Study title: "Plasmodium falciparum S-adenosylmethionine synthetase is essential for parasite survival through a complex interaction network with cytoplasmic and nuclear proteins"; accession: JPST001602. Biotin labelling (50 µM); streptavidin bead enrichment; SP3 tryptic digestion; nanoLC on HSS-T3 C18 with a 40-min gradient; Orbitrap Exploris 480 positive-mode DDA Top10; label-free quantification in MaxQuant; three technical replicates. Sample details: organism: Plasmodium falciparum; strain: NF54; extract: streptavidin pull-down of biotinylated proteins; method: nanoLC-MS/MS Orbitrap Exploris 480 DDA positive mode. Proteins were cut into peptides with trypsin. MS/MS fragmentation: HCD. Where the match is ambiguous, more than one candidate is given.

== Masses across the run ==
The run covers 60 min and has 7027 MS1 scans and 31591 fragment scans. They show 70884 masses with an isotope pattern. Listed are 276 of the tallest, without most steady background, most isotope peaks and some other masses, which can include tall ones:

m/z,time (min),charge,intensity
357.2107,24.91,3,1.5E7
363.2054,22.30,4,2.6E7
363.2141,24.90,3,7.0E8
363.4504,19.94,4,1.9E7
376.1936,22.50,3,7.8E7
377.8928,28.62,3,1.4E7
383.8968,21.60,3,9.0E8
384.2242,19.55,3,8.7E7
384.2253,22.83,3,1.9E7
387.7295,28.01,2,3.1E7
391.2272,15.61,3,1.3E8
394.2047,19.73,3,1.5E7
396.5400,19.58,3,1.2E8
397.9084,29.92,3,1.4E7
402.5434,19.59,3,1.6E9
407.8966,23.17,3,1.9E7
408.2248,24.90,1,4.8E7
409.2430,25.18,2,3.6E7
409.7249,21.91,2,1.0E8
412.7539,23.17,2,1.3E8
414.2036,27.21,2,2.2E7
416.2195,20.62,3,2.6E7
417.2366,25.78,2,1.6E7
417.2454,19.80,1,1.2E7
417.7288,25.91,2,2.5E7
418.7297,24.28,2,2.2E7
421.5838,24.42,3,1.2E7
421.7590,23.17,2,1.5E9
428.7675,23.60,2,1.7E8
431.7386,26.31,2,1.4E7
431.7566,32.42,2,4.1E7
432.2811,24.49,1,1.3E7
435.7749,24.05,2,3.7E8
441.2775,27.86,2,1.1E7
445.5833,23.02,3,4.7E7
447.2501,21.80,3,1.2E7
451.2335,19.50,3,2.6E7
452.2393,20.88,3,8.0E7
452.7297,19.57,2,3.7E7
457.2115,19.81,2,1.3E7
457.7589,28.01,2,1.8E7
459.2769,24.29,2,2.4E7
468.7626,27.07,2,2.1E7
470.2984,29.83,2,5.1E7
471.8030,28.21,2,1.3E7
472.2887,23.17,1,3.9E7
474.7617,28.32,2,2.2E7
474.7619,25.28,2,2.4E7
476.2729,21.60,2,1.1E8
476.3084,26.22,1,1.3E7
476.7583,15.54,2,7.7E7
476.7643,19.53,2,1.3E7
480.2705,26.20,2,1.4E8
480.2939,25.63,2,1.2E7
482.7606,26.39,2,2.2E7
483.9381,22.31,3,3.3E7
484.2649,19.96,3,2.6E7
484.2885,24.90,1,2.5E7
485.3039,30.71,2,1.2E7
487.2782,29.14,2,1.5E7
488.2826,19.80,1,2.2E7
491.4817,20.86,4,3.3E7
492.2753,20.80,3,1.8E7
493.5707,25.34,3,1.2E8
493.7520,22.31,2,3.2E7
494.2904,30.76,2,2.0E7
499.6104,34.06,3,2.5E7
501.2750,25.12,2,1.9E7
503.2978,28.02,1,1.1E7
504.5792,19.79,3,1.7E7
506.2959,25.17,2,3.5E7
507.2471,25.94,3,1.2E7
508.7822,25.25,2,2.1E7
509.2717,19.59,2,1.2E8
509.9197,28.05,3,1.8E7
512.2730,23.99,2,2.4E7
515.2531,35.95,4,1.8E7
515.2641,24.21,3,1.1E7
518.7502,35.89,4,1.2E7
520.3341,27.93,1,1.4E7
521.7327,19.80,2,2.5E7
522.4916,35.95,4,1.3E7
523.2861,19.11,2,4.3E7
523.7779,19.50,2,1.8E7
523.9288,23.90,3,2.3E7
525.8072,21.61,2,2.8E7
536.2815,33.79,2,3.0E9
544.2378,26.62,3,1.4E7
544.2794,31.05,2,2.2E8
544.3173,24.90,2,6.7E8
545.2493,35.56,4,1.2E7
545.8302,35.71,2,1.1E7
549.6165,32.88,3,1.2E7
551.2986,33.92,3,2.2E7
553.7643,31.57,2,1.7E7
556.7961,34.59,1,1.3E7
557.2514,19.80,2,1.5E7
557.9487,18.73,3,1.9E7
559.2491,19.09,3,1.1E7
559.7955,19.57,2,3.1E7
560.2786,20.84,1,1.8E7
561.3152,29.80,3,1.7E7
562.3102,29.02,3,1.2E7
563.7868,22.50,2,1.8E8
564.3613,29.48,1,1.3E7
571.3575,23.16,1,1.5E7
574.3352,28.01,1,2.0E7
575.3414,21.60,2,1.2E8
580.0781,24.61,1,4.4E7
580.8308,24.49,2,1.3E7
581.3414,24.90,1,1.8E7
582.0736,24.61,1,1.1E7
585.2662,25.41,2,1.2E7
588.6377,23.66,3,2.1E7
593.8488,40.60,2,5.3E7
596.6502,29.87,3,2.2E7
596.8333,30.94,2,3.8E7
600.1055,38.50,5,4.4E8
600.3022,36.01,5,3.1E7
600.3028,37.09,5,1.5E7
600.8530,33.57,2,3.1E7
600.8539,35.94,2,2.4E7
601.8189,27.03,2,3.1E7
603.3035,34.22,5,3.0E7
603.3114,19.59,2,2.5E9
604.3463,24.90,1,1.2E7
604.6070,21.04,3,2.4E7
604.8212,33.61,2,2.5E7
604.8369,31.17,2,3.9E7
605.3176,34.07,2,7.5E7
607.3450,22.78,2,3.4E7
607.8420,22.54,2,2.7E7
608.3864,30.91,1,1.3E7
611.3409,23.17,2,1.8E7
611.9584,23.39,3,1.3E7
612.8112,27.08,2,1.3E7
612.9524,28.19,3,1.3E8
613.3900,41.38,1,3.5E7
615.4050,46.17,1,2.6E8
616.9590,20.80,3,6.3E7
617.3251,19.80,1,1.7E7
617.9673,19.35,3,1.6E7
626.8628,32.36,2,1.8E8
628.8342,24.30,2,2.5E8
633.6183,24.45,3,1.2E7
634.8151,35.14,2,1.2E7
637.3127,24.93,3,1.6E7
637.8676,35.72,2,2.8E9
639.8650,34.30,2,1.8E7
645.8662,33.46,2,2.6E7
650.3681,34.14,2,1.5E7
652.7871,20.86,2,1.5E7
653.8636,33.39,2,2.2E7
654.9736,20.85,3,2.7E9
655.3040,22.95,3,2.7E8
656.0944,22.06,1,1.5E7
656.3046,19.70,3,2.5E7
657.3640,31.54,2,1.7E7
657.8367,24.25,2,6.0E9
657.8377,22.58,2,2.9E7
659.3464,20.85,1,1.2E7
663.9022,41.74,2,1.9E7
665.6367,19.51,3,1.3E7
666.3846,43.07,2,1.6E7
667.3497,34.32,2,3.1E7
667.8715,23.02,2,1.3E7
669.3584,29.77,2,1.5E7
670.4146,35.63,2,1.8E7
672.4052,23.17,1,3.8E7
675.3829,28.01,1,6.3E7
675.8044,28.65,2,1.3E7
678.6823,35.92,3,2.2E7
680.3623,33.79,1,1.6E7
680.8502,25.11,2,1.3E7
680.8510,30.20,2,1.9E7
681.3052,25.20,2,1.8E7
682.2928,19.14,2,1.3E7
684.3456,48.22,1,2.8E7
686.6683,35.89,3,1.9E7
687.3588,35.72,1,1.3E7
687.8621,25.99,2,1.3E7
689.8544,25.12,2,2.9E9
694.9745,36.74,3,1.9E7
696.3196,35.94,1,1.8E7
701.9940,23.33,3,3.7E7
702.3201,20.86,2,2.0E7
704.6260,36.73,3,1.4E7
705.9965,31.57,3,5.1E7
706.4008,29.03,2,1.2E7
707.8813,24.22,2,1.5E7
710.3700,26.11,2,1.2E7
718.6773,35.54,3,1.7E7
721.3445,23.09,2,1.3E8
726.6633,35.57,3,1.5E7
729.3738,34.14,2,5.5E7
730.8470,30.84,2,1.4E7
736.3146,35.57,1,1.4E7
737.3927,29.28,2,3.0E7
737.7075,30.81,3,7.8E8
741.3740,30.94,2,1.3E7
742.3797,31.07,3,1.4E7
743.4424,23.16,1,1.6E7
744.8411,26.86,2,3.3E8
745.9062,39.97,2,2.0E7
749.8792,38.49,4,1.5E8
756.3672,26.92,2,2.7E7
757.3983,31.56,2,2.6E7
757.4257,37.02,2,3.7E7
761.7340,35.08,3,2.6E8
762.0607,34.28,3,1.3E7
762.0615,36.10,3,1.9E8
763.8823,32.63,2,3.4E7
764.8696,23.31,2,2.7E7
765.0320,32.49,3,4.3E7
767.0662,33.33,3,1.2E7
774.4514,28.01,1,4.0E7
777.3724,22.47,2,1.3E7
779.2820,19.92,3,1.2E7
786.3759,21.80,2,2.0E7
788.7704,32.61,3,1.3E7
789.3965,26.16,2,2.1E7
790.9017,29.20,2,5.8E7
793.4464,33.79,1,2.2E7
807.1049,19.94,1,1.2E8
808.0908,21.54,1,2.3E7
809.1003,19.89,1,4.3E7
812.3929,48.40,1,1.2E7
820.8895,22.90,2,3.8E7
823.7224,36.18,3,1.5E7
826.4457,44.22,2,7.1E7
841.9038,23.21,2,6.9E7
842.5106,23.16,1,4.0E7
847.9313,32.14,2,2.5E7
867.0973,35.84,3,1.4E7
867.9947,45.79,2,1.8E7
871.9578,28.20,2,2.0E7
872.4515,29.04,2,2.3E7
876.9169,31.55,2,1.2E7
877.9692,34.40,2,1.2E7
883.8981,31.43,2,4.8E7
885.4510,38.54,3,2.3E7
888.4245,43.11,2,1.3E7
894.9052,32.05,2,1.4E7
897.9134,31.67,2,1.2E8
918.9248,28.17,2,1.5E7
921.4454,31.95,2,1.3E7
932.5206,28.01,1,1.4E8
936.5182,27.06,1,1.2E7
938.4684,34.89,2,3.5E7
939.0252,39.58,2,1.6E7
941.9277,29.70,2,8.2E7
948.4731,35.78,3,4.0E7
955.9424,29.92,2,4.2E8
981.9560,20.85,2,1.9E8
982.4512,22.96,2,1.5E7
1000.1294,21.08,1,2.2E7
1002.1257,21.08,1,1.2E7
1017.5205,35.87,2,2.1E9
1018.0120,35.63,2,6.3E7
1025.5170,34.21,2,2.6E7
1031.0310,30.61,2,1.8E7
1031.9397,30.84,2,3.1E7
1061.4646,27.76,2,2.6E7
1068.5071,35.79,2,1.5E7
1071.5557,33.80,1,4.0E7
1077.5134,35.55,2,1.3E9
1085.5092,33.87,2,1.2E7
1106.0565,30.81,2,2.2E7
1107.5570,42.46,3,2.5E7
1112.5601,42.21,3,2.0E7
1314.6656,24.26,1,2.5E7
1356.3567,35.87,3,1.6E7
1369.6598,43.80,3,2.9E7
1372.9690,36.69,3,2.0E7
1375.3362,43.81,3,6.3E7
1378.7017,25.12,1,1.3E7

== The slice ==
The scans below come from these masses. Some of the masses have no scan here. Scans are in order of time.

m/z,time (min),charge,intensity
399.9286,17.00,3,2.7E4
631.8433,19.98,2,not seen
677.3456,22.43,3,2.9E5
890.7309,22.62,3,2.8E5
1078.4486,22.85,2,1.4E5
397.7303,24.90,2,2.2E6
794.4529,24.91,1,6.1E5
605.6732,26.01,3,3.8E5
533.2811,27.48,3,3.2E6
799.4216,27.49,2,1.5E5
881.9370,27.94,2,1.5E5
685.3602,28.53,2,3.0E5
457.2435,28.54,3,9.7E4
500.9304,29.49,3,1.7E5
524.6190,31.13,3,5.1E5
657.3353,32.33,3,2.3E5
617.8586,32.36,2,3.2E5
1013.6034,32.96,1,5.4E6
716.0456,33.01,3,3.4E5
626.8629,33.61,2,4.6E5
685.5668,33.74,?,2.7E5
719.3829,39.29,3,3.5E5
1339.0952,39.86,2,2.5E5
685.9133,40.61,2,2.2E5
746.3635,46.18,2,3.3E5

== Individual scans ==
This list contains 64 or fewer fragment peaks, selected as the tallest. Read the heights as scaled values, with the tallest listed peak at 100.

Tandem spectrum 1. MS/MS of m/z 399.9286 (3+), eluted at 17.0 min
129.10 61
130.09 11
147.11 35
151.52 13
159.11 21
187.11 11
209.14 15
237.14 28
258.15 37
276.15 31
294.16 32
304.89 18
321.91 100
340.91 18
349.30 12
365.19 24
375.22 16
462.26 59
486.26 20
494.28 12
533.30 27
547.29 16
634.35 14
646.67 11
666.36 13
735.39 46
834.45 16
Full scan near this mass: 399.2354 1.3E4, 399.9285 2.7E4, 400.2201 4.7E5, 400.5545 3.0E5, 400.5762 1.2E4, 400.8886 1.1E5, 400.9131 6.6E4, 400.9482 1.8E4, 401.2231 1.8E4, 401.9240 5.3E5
Suggested sequence: no confident match

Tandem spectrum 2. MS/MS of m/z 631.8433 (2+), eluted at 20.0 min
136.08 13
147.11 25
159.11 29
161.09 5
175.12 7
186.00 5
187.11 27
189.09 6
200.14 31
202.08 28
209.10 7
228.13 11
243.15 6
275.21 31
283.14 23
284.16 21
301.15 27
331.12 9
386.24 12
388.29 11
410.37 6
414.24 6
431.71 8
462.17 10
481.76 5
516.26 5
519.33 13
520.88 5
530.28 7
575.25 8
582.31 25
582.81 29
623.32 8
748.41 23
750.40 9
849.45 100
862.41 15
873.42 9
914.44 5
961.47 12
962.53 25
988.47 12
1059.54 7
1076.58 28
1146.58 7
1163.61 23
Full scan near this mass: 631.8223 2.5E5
Suggested sequence: VSNITNDMIKK
Match probability: 0.99
Alternative assignments: none found
Ion assignments:
m/z 849.45: y7
m/z 275.21: y2
m/z 200.14: internal-NI-28
m/z 159.11: a2
m/z 202.08: internal-SN
m/z 1076.58: y9
m/z 301.15: b3
m/z 187.11: b2
m/z 962.53: y8
m/z 147.11: y1
m/z 582.31: y10^2
m/z 748.41: y6
m/z 1163.61: y10
m/z 283.14: b3-18
m/z 519.33: y4
m/z 386.24: a4
m/z 988.47: b9
m/z 388.29: y3
m/z 228.13: internal-NI
m/z 462.17: internal-TNDM
m/z 331.12: internal-TND
m/z 1146.58: y10-17
m/z 1059.54: y9-17
m/z 530.28: y9-17^2
m/z 414.24: b4

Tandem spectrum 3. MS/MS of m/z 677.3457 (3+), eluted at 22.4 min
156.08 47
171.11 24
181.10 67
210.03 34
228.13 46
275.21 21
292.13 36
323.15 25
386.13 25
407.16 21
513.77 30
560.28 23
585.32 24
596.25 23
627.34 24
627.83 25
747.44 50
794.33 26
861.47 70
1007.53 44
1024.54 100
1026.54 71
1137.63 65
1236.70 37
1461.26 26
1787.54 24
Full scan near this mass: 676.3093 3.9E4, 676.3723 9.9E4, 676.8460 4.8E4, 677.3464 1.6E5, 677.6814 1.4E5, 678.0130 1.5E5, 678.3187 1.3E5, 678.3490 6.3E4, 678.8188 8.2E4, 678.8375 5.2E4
Suggested sequence: YQDNSSVVLYNSGTNIKK
Match probability: 0.90
Alternative assignments: none found
Ion assignments:
m/z 1024.54: y9
m/z 861.47: y8
m/z 1137.63: y10
m/z 747.44: y7
m/z 228.13: internal-NI
m/z 1007.53: y9-17
m/z 1236.70: y11
m/z 292.13: b2
m/z 794.33: b7
m/z 275.21: y2

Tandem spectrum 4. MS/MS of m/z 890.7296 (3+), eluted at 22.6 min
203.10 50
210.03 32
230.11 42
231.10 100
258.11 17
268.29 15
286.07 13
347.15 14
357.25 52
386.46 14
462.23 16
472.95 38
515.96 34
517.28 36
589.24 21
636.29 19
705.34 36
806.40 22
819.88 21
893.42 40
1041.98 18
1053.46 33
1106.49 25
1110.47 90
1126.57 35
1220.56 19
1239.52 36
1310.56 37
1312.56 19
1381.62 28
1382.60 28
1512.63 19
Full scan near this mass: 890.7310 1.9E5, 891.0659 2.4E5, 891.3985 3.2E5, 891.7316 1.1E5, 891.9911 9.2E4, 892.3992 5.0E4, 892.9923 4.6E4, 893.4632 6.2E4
Suggested sequence: TETQEESLNKEAAEGC(+57.02)STGMC(+57.02)PLK
Match probability: 0.99
Alternative assignments: none found
Ion assignments:
m/z 231.10: b2
m/z 1110.47: y10
m/z 357.25: y3
m/z 203.10: a2
m/z 230.11: internal-TQ
m/z 893.42: y8
m/z 1310.56: y12
m/z 705.34: y6
m/z 517.28: y4
m/z 1239.52: y11
m/z 1053.46: y9
m/z 1381.62: y13
m/z 806.40: y7
m/z 819.88: y15^2
m/z 589.24: b5
m/z 636.29: b11-18^2
m/z 1220.56: y22^2
m/z 258.11: internal-QE

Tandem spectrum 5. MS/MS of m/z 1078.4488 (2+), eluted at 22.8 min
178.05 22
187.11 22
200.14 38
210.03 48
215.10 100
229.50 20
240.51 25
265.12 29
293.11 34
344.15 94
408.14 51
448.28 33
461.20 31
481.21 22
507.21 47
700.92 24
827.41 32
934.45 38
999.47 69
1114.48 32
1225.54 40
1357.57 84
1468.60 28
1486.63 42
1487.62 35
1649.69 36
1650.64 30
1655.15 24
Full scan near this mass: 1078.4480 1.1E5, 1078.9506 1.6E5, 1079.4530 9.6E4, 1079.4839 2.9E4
Suggested sequence: VDEYYEDQDGDTYDSTIK
Match probability: 0.99
Alternative assignments: none found
Ion assignments:
m/z 215.10: b2
m/z 344.15: b3
m/z 1357.57: y12
m/z 999.47: y9
m/z 408.14: internal-DEY
m/z 507.21: b4
m/z 1486.63: y13
m/z 1225.54: y11-17
m/z 1649.69: y14
m/z 293.11: internal-EY
m/z 448.28: y4
m/z 1114.48: y10
m/z 827.41: y7
m/z 265.12: internal-TY
m/z 1468.60: y13-18
m/z 187.11: a2

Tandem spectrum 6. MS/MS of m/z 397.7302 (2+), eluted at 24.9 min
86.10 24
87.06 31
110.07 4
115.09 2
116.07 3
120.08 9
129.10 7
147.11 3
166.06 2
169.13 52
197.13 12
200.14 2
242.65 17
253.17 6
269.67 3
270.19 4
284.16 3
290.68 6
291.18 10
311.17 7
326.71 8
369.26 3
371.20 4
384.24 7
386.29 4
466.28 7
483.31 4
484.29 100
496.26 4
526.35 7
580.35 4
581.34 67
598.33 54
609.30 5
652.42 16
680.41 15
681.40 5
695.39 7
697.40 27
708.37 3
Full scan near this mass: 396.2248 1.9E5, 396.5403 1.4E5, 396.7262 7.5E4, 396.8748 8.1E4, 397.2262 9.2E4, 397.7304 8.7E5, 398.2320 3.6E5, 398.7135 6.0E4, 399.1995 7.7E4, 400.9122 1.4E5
Suggested sequence: VPISHNK
Match probability: 0.85
Alternative assignments: none of these, probability 0.15
Ion assignments:
m/z 598.33: y5
m/z 169.13: a2
m/z 87.06: Imm-N
m/z 86.10: Imm-L/I
m/z 197.13: b2
m/z 695.39: y6
m/z 129.10: y1-18
m/z 110.07: Imm-H
m/z 147.11: y1

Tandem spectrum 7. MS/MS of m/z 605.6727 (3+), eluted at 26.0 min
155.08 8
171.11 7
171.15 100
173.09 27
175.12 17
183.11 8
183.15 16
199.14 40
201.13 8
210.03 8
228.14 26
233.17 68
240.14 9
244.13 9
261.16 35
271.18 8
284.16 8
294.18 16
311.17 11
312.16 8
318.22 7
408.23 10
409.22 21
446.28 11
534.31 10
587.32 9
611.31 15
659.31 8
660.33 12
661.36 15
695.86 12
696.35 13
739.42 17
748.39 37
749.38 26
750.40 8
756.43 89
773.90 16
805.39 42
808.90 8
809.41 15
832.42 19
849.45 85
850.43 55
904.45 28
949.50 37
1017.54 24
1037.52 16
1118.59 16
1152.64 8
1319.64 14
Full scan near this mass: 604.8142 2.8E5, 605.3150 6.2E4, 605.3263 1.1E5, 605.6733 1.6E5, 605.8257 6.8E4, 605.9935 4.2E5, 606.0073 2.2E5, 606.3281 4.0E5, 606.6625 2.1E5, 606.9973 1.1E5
Suggested sequence: KLIGETNPLTSNTGTIR
Match probability: 0.90
Alternative assignments: none found
Ion assignments:
m/z 756.43: b7
m/z 849.45: y8
m/z 748.39: y7
m/z 832.42: y8-17
m/z 175.12: y1
m/z 661.36: y6
m/z 446.28: y4
m/z 534.31: b10^2
m/z 587.32: y11^2
m/z 271.18: y2-17

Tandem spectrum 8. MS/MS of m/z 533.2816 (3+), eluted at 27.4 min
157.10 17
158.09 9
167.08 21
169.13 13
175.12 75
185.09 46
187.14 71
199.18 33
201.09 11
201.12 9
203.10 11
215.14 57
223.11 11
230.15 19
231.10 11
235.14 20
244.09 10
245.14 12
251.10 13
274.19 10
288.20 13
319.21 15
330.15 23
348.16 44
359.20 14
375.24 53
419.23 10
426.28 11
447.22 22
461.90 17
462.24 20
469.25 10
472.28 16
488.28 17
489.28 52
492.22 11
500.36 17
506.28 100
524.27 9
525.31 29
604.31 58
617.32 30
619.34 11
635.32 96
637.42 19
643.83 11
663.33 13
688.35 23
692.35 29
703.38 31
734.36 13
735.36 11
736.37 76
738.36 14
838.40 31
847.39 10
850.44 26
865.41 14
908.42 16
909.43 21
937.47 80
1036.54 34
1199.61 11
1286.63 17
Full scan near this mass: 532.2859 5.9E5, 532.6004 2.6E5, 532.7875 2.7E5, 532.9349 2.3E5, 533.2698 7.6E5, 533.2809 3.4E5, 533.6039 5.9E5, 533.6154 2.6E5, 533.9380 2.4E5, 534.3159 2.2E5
Suggested sequence: ITPSYVSFVDGERK
Match probability: 0.99
Alternative assignments: none found
Ion assignments:
m/z 635.32: y11-17^2
m/z 937.47: y8
m/z 187.14: a2
m/z 604.31: y5
m/z 215.14: b2
m/z 489.28: y4
m/z 348.16: internal-PSY
m/z 1036.54: y9
m/z 703.38: y6
m/z 692.35: y12^2
m/z 850.44: y7
m/z 330.15: internal-PSY-18
m/z 447.22: internal-PSYV
m/z 462.24: y12^3 isotope
m/z 461.90: y12^3
m/z 1286.63: y11
m/z 734.36: y13-17^2
m/z 245.14: y4^2
m/z 643.83: y11^2
m/z 1199.61: y10
m/z 469.25: y8^2

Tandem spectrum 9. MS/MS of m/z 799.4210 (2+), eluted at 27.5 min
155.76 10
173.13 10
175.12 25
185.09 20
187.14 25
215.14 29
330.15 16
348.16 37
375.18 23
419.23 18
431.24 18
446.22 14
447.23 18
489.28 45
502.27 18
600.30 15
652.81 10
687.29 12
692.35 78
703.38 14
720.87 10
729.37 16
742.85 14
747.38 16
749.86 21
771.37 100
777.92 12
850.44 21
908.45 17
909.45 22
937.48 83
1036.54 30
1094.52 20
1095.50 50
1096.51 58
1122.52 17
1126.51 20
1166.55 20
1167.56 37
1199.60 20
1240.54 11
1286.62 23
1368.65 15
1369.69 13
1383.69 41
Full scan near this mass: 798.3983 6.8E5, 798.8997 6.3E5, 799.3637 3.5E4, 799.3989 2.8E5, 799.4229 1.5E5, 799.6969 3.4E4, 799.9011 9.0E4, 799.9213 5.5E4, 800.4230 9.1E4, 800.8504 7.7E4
The same neutral mass as scan 8, at another charge and at about the same time. Shared peaks include that scan's y4, y6, y7, y8, y9, y10, y11 and y12^2.
Suggested sequence: ITPSYVSFVDGERK
Match probability: 0.99
Alternative assignments: none found
Ion assignments:
m/z 937.48: y8
m/z 692.35: y12^2
m/z 489.28: y4
m/z 1383.69: y12
m/z 348.16: internal-PSY
m/z 1036.54: y9
m/z 215.14: b2
m/z 187.14: a2
m/z 1286.62: y11
m/z 850.44: y7
m/z 1199.60: y10
m/z 447.23: internal-PSYV
m/z 330.15: internal-PSY-18
m/z 600.30: y10^2
m/z 703.38: y6

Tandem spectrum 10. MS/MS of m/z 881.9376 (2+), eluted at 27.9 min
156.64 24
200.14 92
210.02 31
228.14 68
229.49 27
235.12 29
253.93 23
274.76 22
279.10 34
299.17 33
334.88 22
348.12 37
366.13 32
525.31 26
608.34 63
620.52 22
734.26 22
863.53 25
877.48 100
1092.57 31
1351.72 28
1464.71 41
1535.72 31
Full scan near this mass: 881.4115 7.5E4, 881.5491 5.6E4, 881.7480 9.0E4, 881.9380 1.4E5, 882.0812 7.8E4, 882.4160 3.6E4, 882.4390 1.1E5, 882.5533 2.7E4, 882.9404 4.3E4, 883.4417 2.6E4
Suggested sequence: NLANEENTPTAPHLIE
Match probability: 0.90
Alternative assignments: none found
Ion assignments:
m/z 877.48: y8
m/z 200.14: a2
m/z 228.14: b2
m/z 608.34: y5
m/z 1464.71: y13
m/z 299.17: b3
m/z 1535.72: y14
m/z 1092.57: y10
m/z 235.12: internal-PH

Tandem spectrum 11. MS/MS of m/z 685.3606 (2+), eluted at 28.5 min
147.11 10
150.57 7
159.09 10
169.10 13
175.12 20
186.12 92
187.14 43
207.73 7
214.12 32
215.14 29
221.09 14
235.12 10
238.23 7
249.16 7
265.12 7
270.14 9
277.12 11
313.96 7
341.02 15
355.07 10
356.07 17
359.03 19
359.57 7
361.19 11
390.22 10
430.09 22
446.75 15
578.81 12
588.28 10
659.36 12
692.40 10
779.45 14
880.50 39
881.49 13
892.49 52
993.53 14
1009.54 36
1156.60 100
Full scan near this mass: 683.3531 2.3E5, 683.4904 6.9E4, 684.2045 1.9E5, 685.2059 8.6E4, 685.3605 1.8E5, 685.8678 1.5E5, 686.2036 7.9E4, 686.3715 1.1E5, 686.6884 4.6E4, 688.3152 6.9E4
Suggested sequence: NVFETSFELKR
Match probability: 0.99
Alternative assignments: none found
Ion assignments:
m/z 1156.60: y9
m/z 186.12: a2
m/z 880.50: y7
m/z 1009.54: y8
m/z 214.12: b2
m/z 175.12: y1
m/z 779.45: y6
m/z 578.81: y9^2
m/z 277.12: internal-FE
m/z 361.19: b3
m/z 692.40: y5

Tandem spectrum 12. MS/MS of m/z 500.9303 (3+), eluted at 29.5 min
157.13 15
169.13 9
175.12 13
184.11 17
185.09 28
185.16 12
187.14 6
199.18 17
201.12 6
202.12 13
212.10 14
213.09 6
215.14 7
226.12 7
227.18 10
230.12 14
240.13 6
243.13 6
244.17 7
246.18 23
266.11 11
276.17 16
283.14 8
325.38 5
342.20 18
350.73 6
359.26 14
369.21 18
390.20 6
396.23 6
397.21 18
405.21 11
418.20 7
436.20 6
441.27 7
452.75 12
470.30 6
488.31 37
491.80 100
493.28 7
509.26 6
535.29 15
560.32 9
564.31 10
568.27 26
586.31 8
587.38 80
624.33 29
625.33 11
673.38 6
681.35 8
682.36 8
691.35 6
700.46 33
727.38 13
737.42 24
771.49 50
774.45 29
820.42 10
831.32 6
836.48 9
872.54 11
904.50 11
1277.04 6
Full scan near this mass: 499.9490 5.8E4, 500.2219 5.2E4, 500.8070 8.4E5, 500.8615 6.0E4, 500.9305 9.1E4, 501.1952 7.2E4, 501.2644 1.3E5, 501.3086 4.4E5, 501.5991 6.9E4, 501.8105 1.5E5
Suggested sequence: KNTLESFIYETR
Match probability: 0.90
Alternative assignments: none found
Ion assignments:
m/z 568.27: y4
m/z 276.17: y2
m/z 175.12: y1
m/z 405.21: y3
m/z 820.42: b7
m/z 586.31: b5
m/z 681.35: y5
m/z 226.12: b2-17

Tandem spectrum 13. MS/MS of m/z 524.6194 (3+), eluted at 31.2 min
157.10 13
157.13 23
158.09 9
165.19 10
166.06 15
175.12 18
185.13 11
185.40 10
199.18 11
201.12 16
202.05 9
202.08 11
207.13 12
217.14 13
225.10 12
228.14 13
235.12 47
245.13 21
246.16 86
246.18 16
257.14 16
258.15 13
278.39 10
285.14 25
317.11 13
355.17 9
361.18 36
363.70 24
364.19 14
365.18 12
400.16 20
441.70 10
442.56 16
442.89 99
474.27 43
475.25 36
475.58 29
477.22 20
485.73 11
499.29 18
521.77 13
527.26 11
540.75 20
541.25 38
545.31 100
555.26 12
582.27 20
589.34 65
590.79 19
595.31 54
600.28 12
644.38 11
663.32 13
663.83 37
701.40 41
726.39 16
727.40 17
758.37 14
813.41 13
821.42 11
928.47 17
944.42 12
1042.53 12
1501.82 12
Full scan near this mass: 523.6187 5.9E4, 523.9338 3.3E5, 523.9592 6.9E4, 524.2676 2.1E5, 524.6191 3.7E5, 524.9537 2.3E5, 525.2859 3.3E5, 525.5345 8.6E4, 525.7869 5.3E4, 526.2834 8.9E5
Suggested sequence: SNDIKEALGVALDAR
Match probability: 0.99
Alternative assignments: none found
Ion assignments:
m/z 545.31: y5
m/z 246.16: y2
m/z 474.27: y4
m/z 701.40: y7
m/z 361.18: y3
m/z 175.12: y1
m/z 928.47: b9
m/z 758.37: b7
m/z 228.14: internal-GVA
m/z 317.11: b3
m/z 202.08: b2
m/z 644.38: y6
m/z 158.09: y1-17

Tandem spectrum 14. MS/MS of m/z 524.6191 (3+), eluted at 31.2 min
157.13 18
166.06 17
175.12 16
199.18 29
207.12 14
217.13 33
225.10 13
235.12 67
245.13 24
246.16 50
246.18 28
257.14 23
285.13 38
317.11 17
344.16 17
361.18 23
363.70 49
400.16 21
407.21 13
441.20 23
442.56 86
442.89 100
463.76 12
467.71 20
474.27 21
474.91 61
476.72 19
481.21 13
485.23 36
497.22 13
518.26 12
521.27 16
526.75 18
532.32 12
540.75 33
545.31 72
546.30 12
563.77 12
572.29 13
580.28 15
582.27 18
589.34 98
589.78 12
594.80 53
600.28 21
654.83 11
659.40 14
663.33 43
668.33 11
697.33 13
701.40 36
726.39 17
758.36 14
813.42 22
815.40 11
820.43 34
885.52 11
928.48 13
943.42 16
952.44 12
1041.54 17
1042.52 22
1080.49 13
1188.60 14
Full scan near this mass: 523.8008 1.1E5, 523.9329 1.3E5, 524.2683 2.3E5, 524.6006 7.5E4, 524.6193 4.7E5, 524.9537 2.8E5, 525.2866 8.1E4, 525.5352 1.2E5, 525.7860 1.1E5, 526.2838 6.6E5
The same precursor as scan 13 and at about the same time. Shared peaks include scan 13's b7, b9, y1, y2, y3, y4, y5 and y7.
Suggested sequence: SNDIKEALGVALDAR
Match probability: 0.99
Alternative assignments: none found
Ion assignments:
m/z 545.31: y5
m/z 246.16: y2
m/z 701.40: y7
m/z 361.18: y3
m/z 474.27: y4
m/z 317.11: b3
m/z 344.16: y3-17
m/z 175.12: y1
m/z 758.36: b7
m/z 928.48: b9
m/z 885.52: y9

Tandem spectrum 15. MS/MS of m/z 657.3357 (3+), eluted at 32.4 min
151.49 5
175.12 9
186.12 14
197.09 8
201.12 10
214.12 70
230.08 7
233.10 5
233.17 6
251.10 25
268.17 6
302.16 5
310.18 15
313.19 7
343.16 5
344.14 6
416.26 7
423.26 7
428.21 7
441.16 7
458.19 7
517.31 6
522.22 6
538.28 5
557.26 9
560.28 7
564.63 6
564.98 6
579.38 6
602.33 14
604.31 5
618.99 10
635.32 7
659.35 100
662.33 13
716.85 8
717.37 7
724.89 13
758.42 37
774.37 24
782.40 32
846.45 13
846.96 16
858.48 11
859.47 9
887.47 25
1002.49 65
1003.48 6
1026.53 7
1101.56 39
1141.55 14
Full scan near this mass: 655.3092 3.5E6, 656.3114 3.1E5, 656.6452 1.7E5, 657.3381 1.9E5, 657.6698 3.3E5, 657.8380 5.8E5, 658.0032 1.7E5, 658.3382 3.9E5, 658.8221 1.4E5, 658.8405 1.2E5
Suggested sequence: DYKDINVRDAIEDIYK
Match probability: 0.90
Alternative assignments: none found
Ion assignments:
m/z 659.35: y11-18^2
m/z 782.40: y13^2
m/z 251.10: a2
m/z 774.37: b13^2
m/z 846.96: y14^2 isotope
m/z 310.18: y2
m/z 602.33: y10-18^2
m/z 846.45: y14^2
m/z 724.89: y12^2
m/z 618.99: y15^3
m/z 716.85: b12^2
m/z 423.26: y3
m/z 560.28: b9^2
m/z 522.22: b4
m/z 564.63: y14^3
m/z 538.28: y4
m/z 343.16: internal-DIN
Further peaks fit a co-eluting peptide: VNVDEVGGEALGR (2+), giving y1 175.12, b2 214.12, b3 313.19, y4 416.26, b4 428.21, b5 557.26, y8 758.42

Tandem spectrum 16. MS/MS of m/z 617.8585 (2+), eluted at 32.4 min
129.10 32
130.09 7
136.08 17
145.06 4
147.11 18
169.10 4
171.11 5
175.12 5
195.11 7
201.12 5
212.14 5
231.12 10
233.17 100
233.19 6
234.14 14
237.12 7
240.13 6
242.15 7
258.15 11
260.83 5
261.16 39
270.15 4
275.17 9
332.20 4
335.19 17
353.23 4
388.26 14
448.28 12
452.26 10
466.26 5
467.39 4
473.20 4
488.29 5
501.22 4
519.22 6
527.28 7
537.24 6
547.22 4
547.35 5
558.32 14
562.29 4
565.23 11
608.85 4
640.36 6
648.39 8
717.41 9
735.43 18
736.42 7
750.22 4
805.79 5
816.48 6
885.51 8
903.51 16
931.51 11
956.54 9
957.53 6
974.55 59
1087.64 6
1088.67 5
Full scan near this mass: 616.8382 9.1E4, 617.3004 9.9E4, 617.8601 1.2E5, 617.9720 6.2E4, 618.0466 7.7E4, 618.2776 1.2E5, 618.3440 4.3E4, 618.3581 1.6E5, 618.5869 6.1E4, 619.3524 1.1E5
Suggested sequence: FLAS(-18.01)VSTVLTSK
Match probability: 0.55
Alternative assignments: FLASVS(-18.01)TVLTSK, probability 0.25; none of these, probability 0.20
Ion assignments (first sequence):
m/z 233.17: a2
m/z 974.55: y10
m/z 261.16: b2
m/z 129.10: y1-18
m/z 147.11: y1
m/z 735.43: y7
m/z 335.19: y3
m/z 903.51: y9
m/z 234.14: y2
m/z 448.28: y4
m/z 452.26: y9^2
m/z 956.54: y10-18
m/z 717.41: y7-18
m/z 648.39: y6
m/z 885.51: y9-18
m/z 130.09: y1-17
m/z 1087.64: y11
m/z 957.53: y10-17
m/z 816.48: y8-18
m/z 240.13: internal-AS(-18.01)V
m/z 201.12: internal-TV
m/z 547.35: y5
m/z 332.20: b3
m/z 169.10: internal-S(-18.01)V
m/z 608.85: parent-18^2

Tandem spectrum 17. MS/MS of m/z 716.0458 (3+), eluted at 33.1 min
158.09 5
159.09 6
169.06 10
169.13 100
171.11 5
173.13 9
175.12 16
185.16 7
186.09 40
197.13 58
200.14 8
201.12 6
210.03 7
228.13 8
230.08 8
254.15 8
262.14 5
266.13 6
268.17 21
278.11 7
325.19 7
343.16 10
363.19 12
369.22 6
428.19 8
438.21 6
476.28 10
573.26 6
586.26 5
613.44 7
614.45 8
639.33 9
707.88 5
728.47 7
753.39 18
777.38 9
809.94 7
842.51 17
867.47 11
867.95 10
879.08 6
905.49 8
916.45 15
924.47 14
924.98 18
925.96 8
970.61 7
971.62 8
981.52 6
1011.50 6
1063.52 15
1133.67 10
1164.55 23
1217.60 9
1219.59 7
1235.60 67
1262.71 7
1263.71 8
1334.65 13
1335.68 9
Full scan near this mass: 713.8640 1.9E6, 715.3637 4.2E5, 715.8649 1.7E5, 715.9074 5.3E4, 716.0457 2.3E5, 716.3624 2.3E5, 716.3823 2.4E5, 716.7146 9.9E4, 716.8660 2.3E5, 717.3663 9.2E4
Suggested sequence: ANINDLNEEYKNDVLLLR
Match probability: 0.99
Alternative assignments: none found
Ion assignments:
m/z 186.09: b2
m/z 924.98: y15^2 isotope
m/z 753.39: y12^2
m/z 842.51: y7
m/z 175.12: y1
m/z 924.47: y15^2
m/z 343.16: internal-IND
m/z 169.06: b2-17
m/z 1133.67: y9
m/z 1263.71: y10 isotope
m/z 809.94: y13^2
m/z 728.47: y6
m/z 613.44: y5
m/z 970.61: y8
m/z 1262.71: y10
m/z 158.09: a2

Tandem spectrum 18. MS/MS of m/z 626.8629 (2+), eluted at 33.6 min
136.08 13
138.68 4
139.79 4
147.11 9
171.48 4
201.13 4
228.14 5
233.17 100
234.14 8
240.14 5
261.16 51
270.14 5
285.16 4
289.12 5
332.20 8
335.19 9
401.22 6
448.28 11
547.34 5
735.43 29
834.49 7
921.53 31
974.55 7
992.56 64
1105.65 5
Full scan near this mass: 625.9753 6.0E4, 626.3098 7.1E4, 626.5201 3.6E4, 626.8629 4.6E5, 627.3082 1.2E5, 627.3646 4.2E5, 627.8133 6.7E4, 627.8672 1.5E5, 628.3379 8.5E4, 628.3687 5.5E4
Suggested sequence: FLASVSTVLTSK
Match probability: 0.99
Alternative assignments: none found
Ion assignments:
m/z 233.17: a2
m/z 992.56: y10
m/z 261.16: b2
m/z 921.53: y9
m/z 735.43: y7
m/z 448.28: y4
m/z 335.19: y3
m/z 147.11: y1
m/z 234.14: y2
m/z 332.20: b3
m/z 974.55: y10-18
m/z 834.49: y8
m/z 401.22: b4-18
m/z 1105.65: y11
m/z 547.34: y5

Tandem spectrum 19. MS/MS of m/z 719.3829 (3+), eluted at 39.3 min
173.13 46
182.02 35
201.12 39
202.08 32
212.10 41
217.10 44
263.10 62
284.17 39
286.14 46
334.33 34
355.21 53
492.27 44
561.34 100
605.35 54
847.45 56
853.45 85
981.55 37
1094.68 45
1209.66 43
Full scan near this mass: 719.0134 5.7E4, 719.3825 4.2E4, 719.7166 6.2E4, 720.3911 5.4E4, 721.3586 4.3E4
Suggested sequence: FDNSGISLLDIKYEPGFIK
Match probability: 0.90
Alternative assignments: none found
Ion assignments:
m/z 561.34: y5
m/z 853.45: y7
m/z 263.10: b2
m/z 1209.66: y10
m/z 981.55: y8

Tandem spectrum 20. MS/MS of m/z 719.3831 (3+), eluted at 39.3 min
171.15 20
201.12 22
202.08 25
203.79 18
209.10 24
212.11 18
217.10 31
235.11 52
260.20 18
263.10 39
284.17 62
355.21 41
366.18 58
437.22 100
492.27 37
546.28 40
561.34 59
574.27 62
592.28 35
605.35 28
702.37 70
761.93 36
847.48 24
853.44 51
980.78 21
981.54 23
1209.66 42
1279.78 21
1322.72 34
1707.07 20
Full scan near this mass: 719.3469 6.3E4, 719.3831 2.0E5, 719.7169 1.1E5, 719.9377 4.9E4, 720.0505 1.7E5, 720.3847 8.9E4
The same precursor as scan 19 and at about the same time. Recurring here: that scan's b2, y5, y7, y8 and y10.
Suggested sequence: FDNSGISLLDIKYEPGFIK
Match probability: 0.90
Alternative assignments: none found
Ion assignments:
m/z 561.34: y5
m/z 235.11: a2
m/z 853.44: y7
m/z 1209.66: y10
m/z 263.10: b2
m/z 761.93: y13^2
m/z 1322.72: y11
m/z 981.54: y8
m/z 260.20: y2

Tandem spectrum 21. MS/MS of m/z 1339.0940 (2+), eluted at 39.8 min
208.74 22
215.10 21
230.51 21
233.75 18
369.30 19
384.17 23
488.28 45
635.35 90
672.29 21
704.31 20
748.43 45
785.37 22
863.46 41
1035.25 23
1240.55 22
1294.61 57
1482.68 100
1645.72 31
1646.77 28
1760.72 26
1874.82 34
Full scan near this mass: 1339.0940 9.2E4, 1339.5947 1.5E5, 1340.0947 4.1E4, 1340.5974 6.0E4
Suggested sequence: DVDTTGTLDNYGMGNEMDIFNNLK
Match probability: 0.90
Alternative assignments: none found
Ion assignments:
m/z 1482.68: y13
m/z 635.35: y5
m/z 1294.61: y11
m/z 488.28: y4
m/z 748.43: y6
m/z 863.46: y7
m/z 1874.82: y16
m/z 1645.72: y14
m/z 785.37: b8-18
m/z 215.10: b2
m/z 672.29: b7-18

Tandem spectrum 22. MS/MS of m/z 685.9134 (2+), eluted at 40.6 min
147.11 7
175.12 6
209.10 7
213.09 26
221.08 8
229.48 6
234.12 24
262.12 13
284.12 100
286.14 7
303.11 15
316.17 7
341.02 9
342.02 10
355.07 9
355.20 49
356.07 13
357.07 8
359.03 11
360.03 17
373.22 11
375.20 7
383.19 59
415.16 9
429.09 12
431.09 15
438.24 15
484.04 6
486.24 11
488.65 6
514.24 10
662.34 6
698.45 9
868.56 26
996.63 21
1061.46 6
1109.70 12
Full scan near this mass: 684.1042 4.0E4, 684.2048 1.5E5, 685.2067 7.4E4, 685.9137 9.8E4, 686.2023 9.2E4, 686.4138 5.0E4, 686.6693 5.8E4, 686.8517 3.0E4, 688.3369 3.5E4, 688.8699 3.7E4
Suggested sequence: NFIQGLILVPTR
Match probability: 0.99
Alternative assignments: none found
Ion assignments:
m/z 868.56: y8
m/z 234.12: a2
m/z 996.63: y9
m/z 262.12: b2
m/z 1109.70: y10
m/z 373.22: y3
m/z 486.24: b4-17
m/z 698.45: y6
m/z 375.20: b3
m/z 175.12: y1

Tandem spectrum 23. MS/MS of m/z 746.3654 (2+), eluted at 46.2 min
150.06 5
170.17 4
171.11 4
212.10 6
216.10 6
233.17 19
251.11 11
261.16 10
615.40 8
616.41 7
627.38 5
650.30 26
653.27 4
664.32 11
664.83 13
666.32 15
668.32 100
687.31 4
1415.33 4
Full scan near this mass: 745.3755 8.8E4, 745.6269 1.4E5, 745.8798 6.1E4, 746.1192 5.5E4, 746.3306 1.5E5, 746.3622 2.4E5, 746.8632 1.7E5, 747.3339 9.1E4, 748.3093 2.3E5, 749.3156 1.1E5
Suggested sequence: FLEYSFNLLNTM
Match probability: 0.75
Alternative assignments: none of these, probability 0.25
Ion assignments:
m/z 233.17: a2
m/z 251.11: y2
m/z 261.16: b2
m/z 150.06: y1

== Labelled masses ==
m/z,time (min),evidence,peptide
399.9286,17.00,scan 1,no label
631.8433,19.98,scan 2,VSNITNDMIKK
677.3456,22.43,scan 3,YQDNSSVVLYNSGTNIKK
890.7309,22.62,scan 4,TETQEESLNKEAAEGC(+57.02)STGMC(+57.02)PLK
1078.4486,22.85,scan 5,VDEYYEDQDGDTYDSTIK
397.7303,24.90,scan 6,VPISHNK
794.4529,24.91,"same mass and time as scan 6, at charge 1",VPISHNK
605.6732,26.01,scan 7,KLIGETNPLTSNTGTIR
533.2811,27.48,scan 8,ITPSYVSFVDGERK
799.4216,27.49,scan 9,ITPSYVSFVDGERK
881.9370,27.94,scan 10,NLANEENTPTAPHLIE
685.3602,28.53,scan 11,NVFETSFELKR
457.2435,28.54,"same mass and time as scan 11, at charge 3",NVFETSFELKR
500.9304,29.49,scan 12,KNTLESFIYETR
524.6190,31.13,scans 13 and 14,SNDIKEALGVALDAR
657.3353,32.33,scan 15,DYKDINVRDAIEDIYK
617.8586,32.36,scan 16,FLAS(-18.01)VSTVLTSK (uncertain)
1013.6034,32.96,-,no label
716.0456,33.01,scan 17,ANINDLNEEYKNDVLLLR
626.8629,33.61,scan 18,FLASVSTVLTSK
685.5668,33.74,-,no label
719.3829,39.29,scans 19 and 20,FDNSGISLLDIKYEPGFIK
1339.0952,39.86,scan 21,DVDTTGTLDNYGMGNEMDIFNNLK
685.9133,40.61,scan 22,NFIQGLILVPTR
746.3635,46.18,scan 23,FLEYSFNLLNTM (uncertain)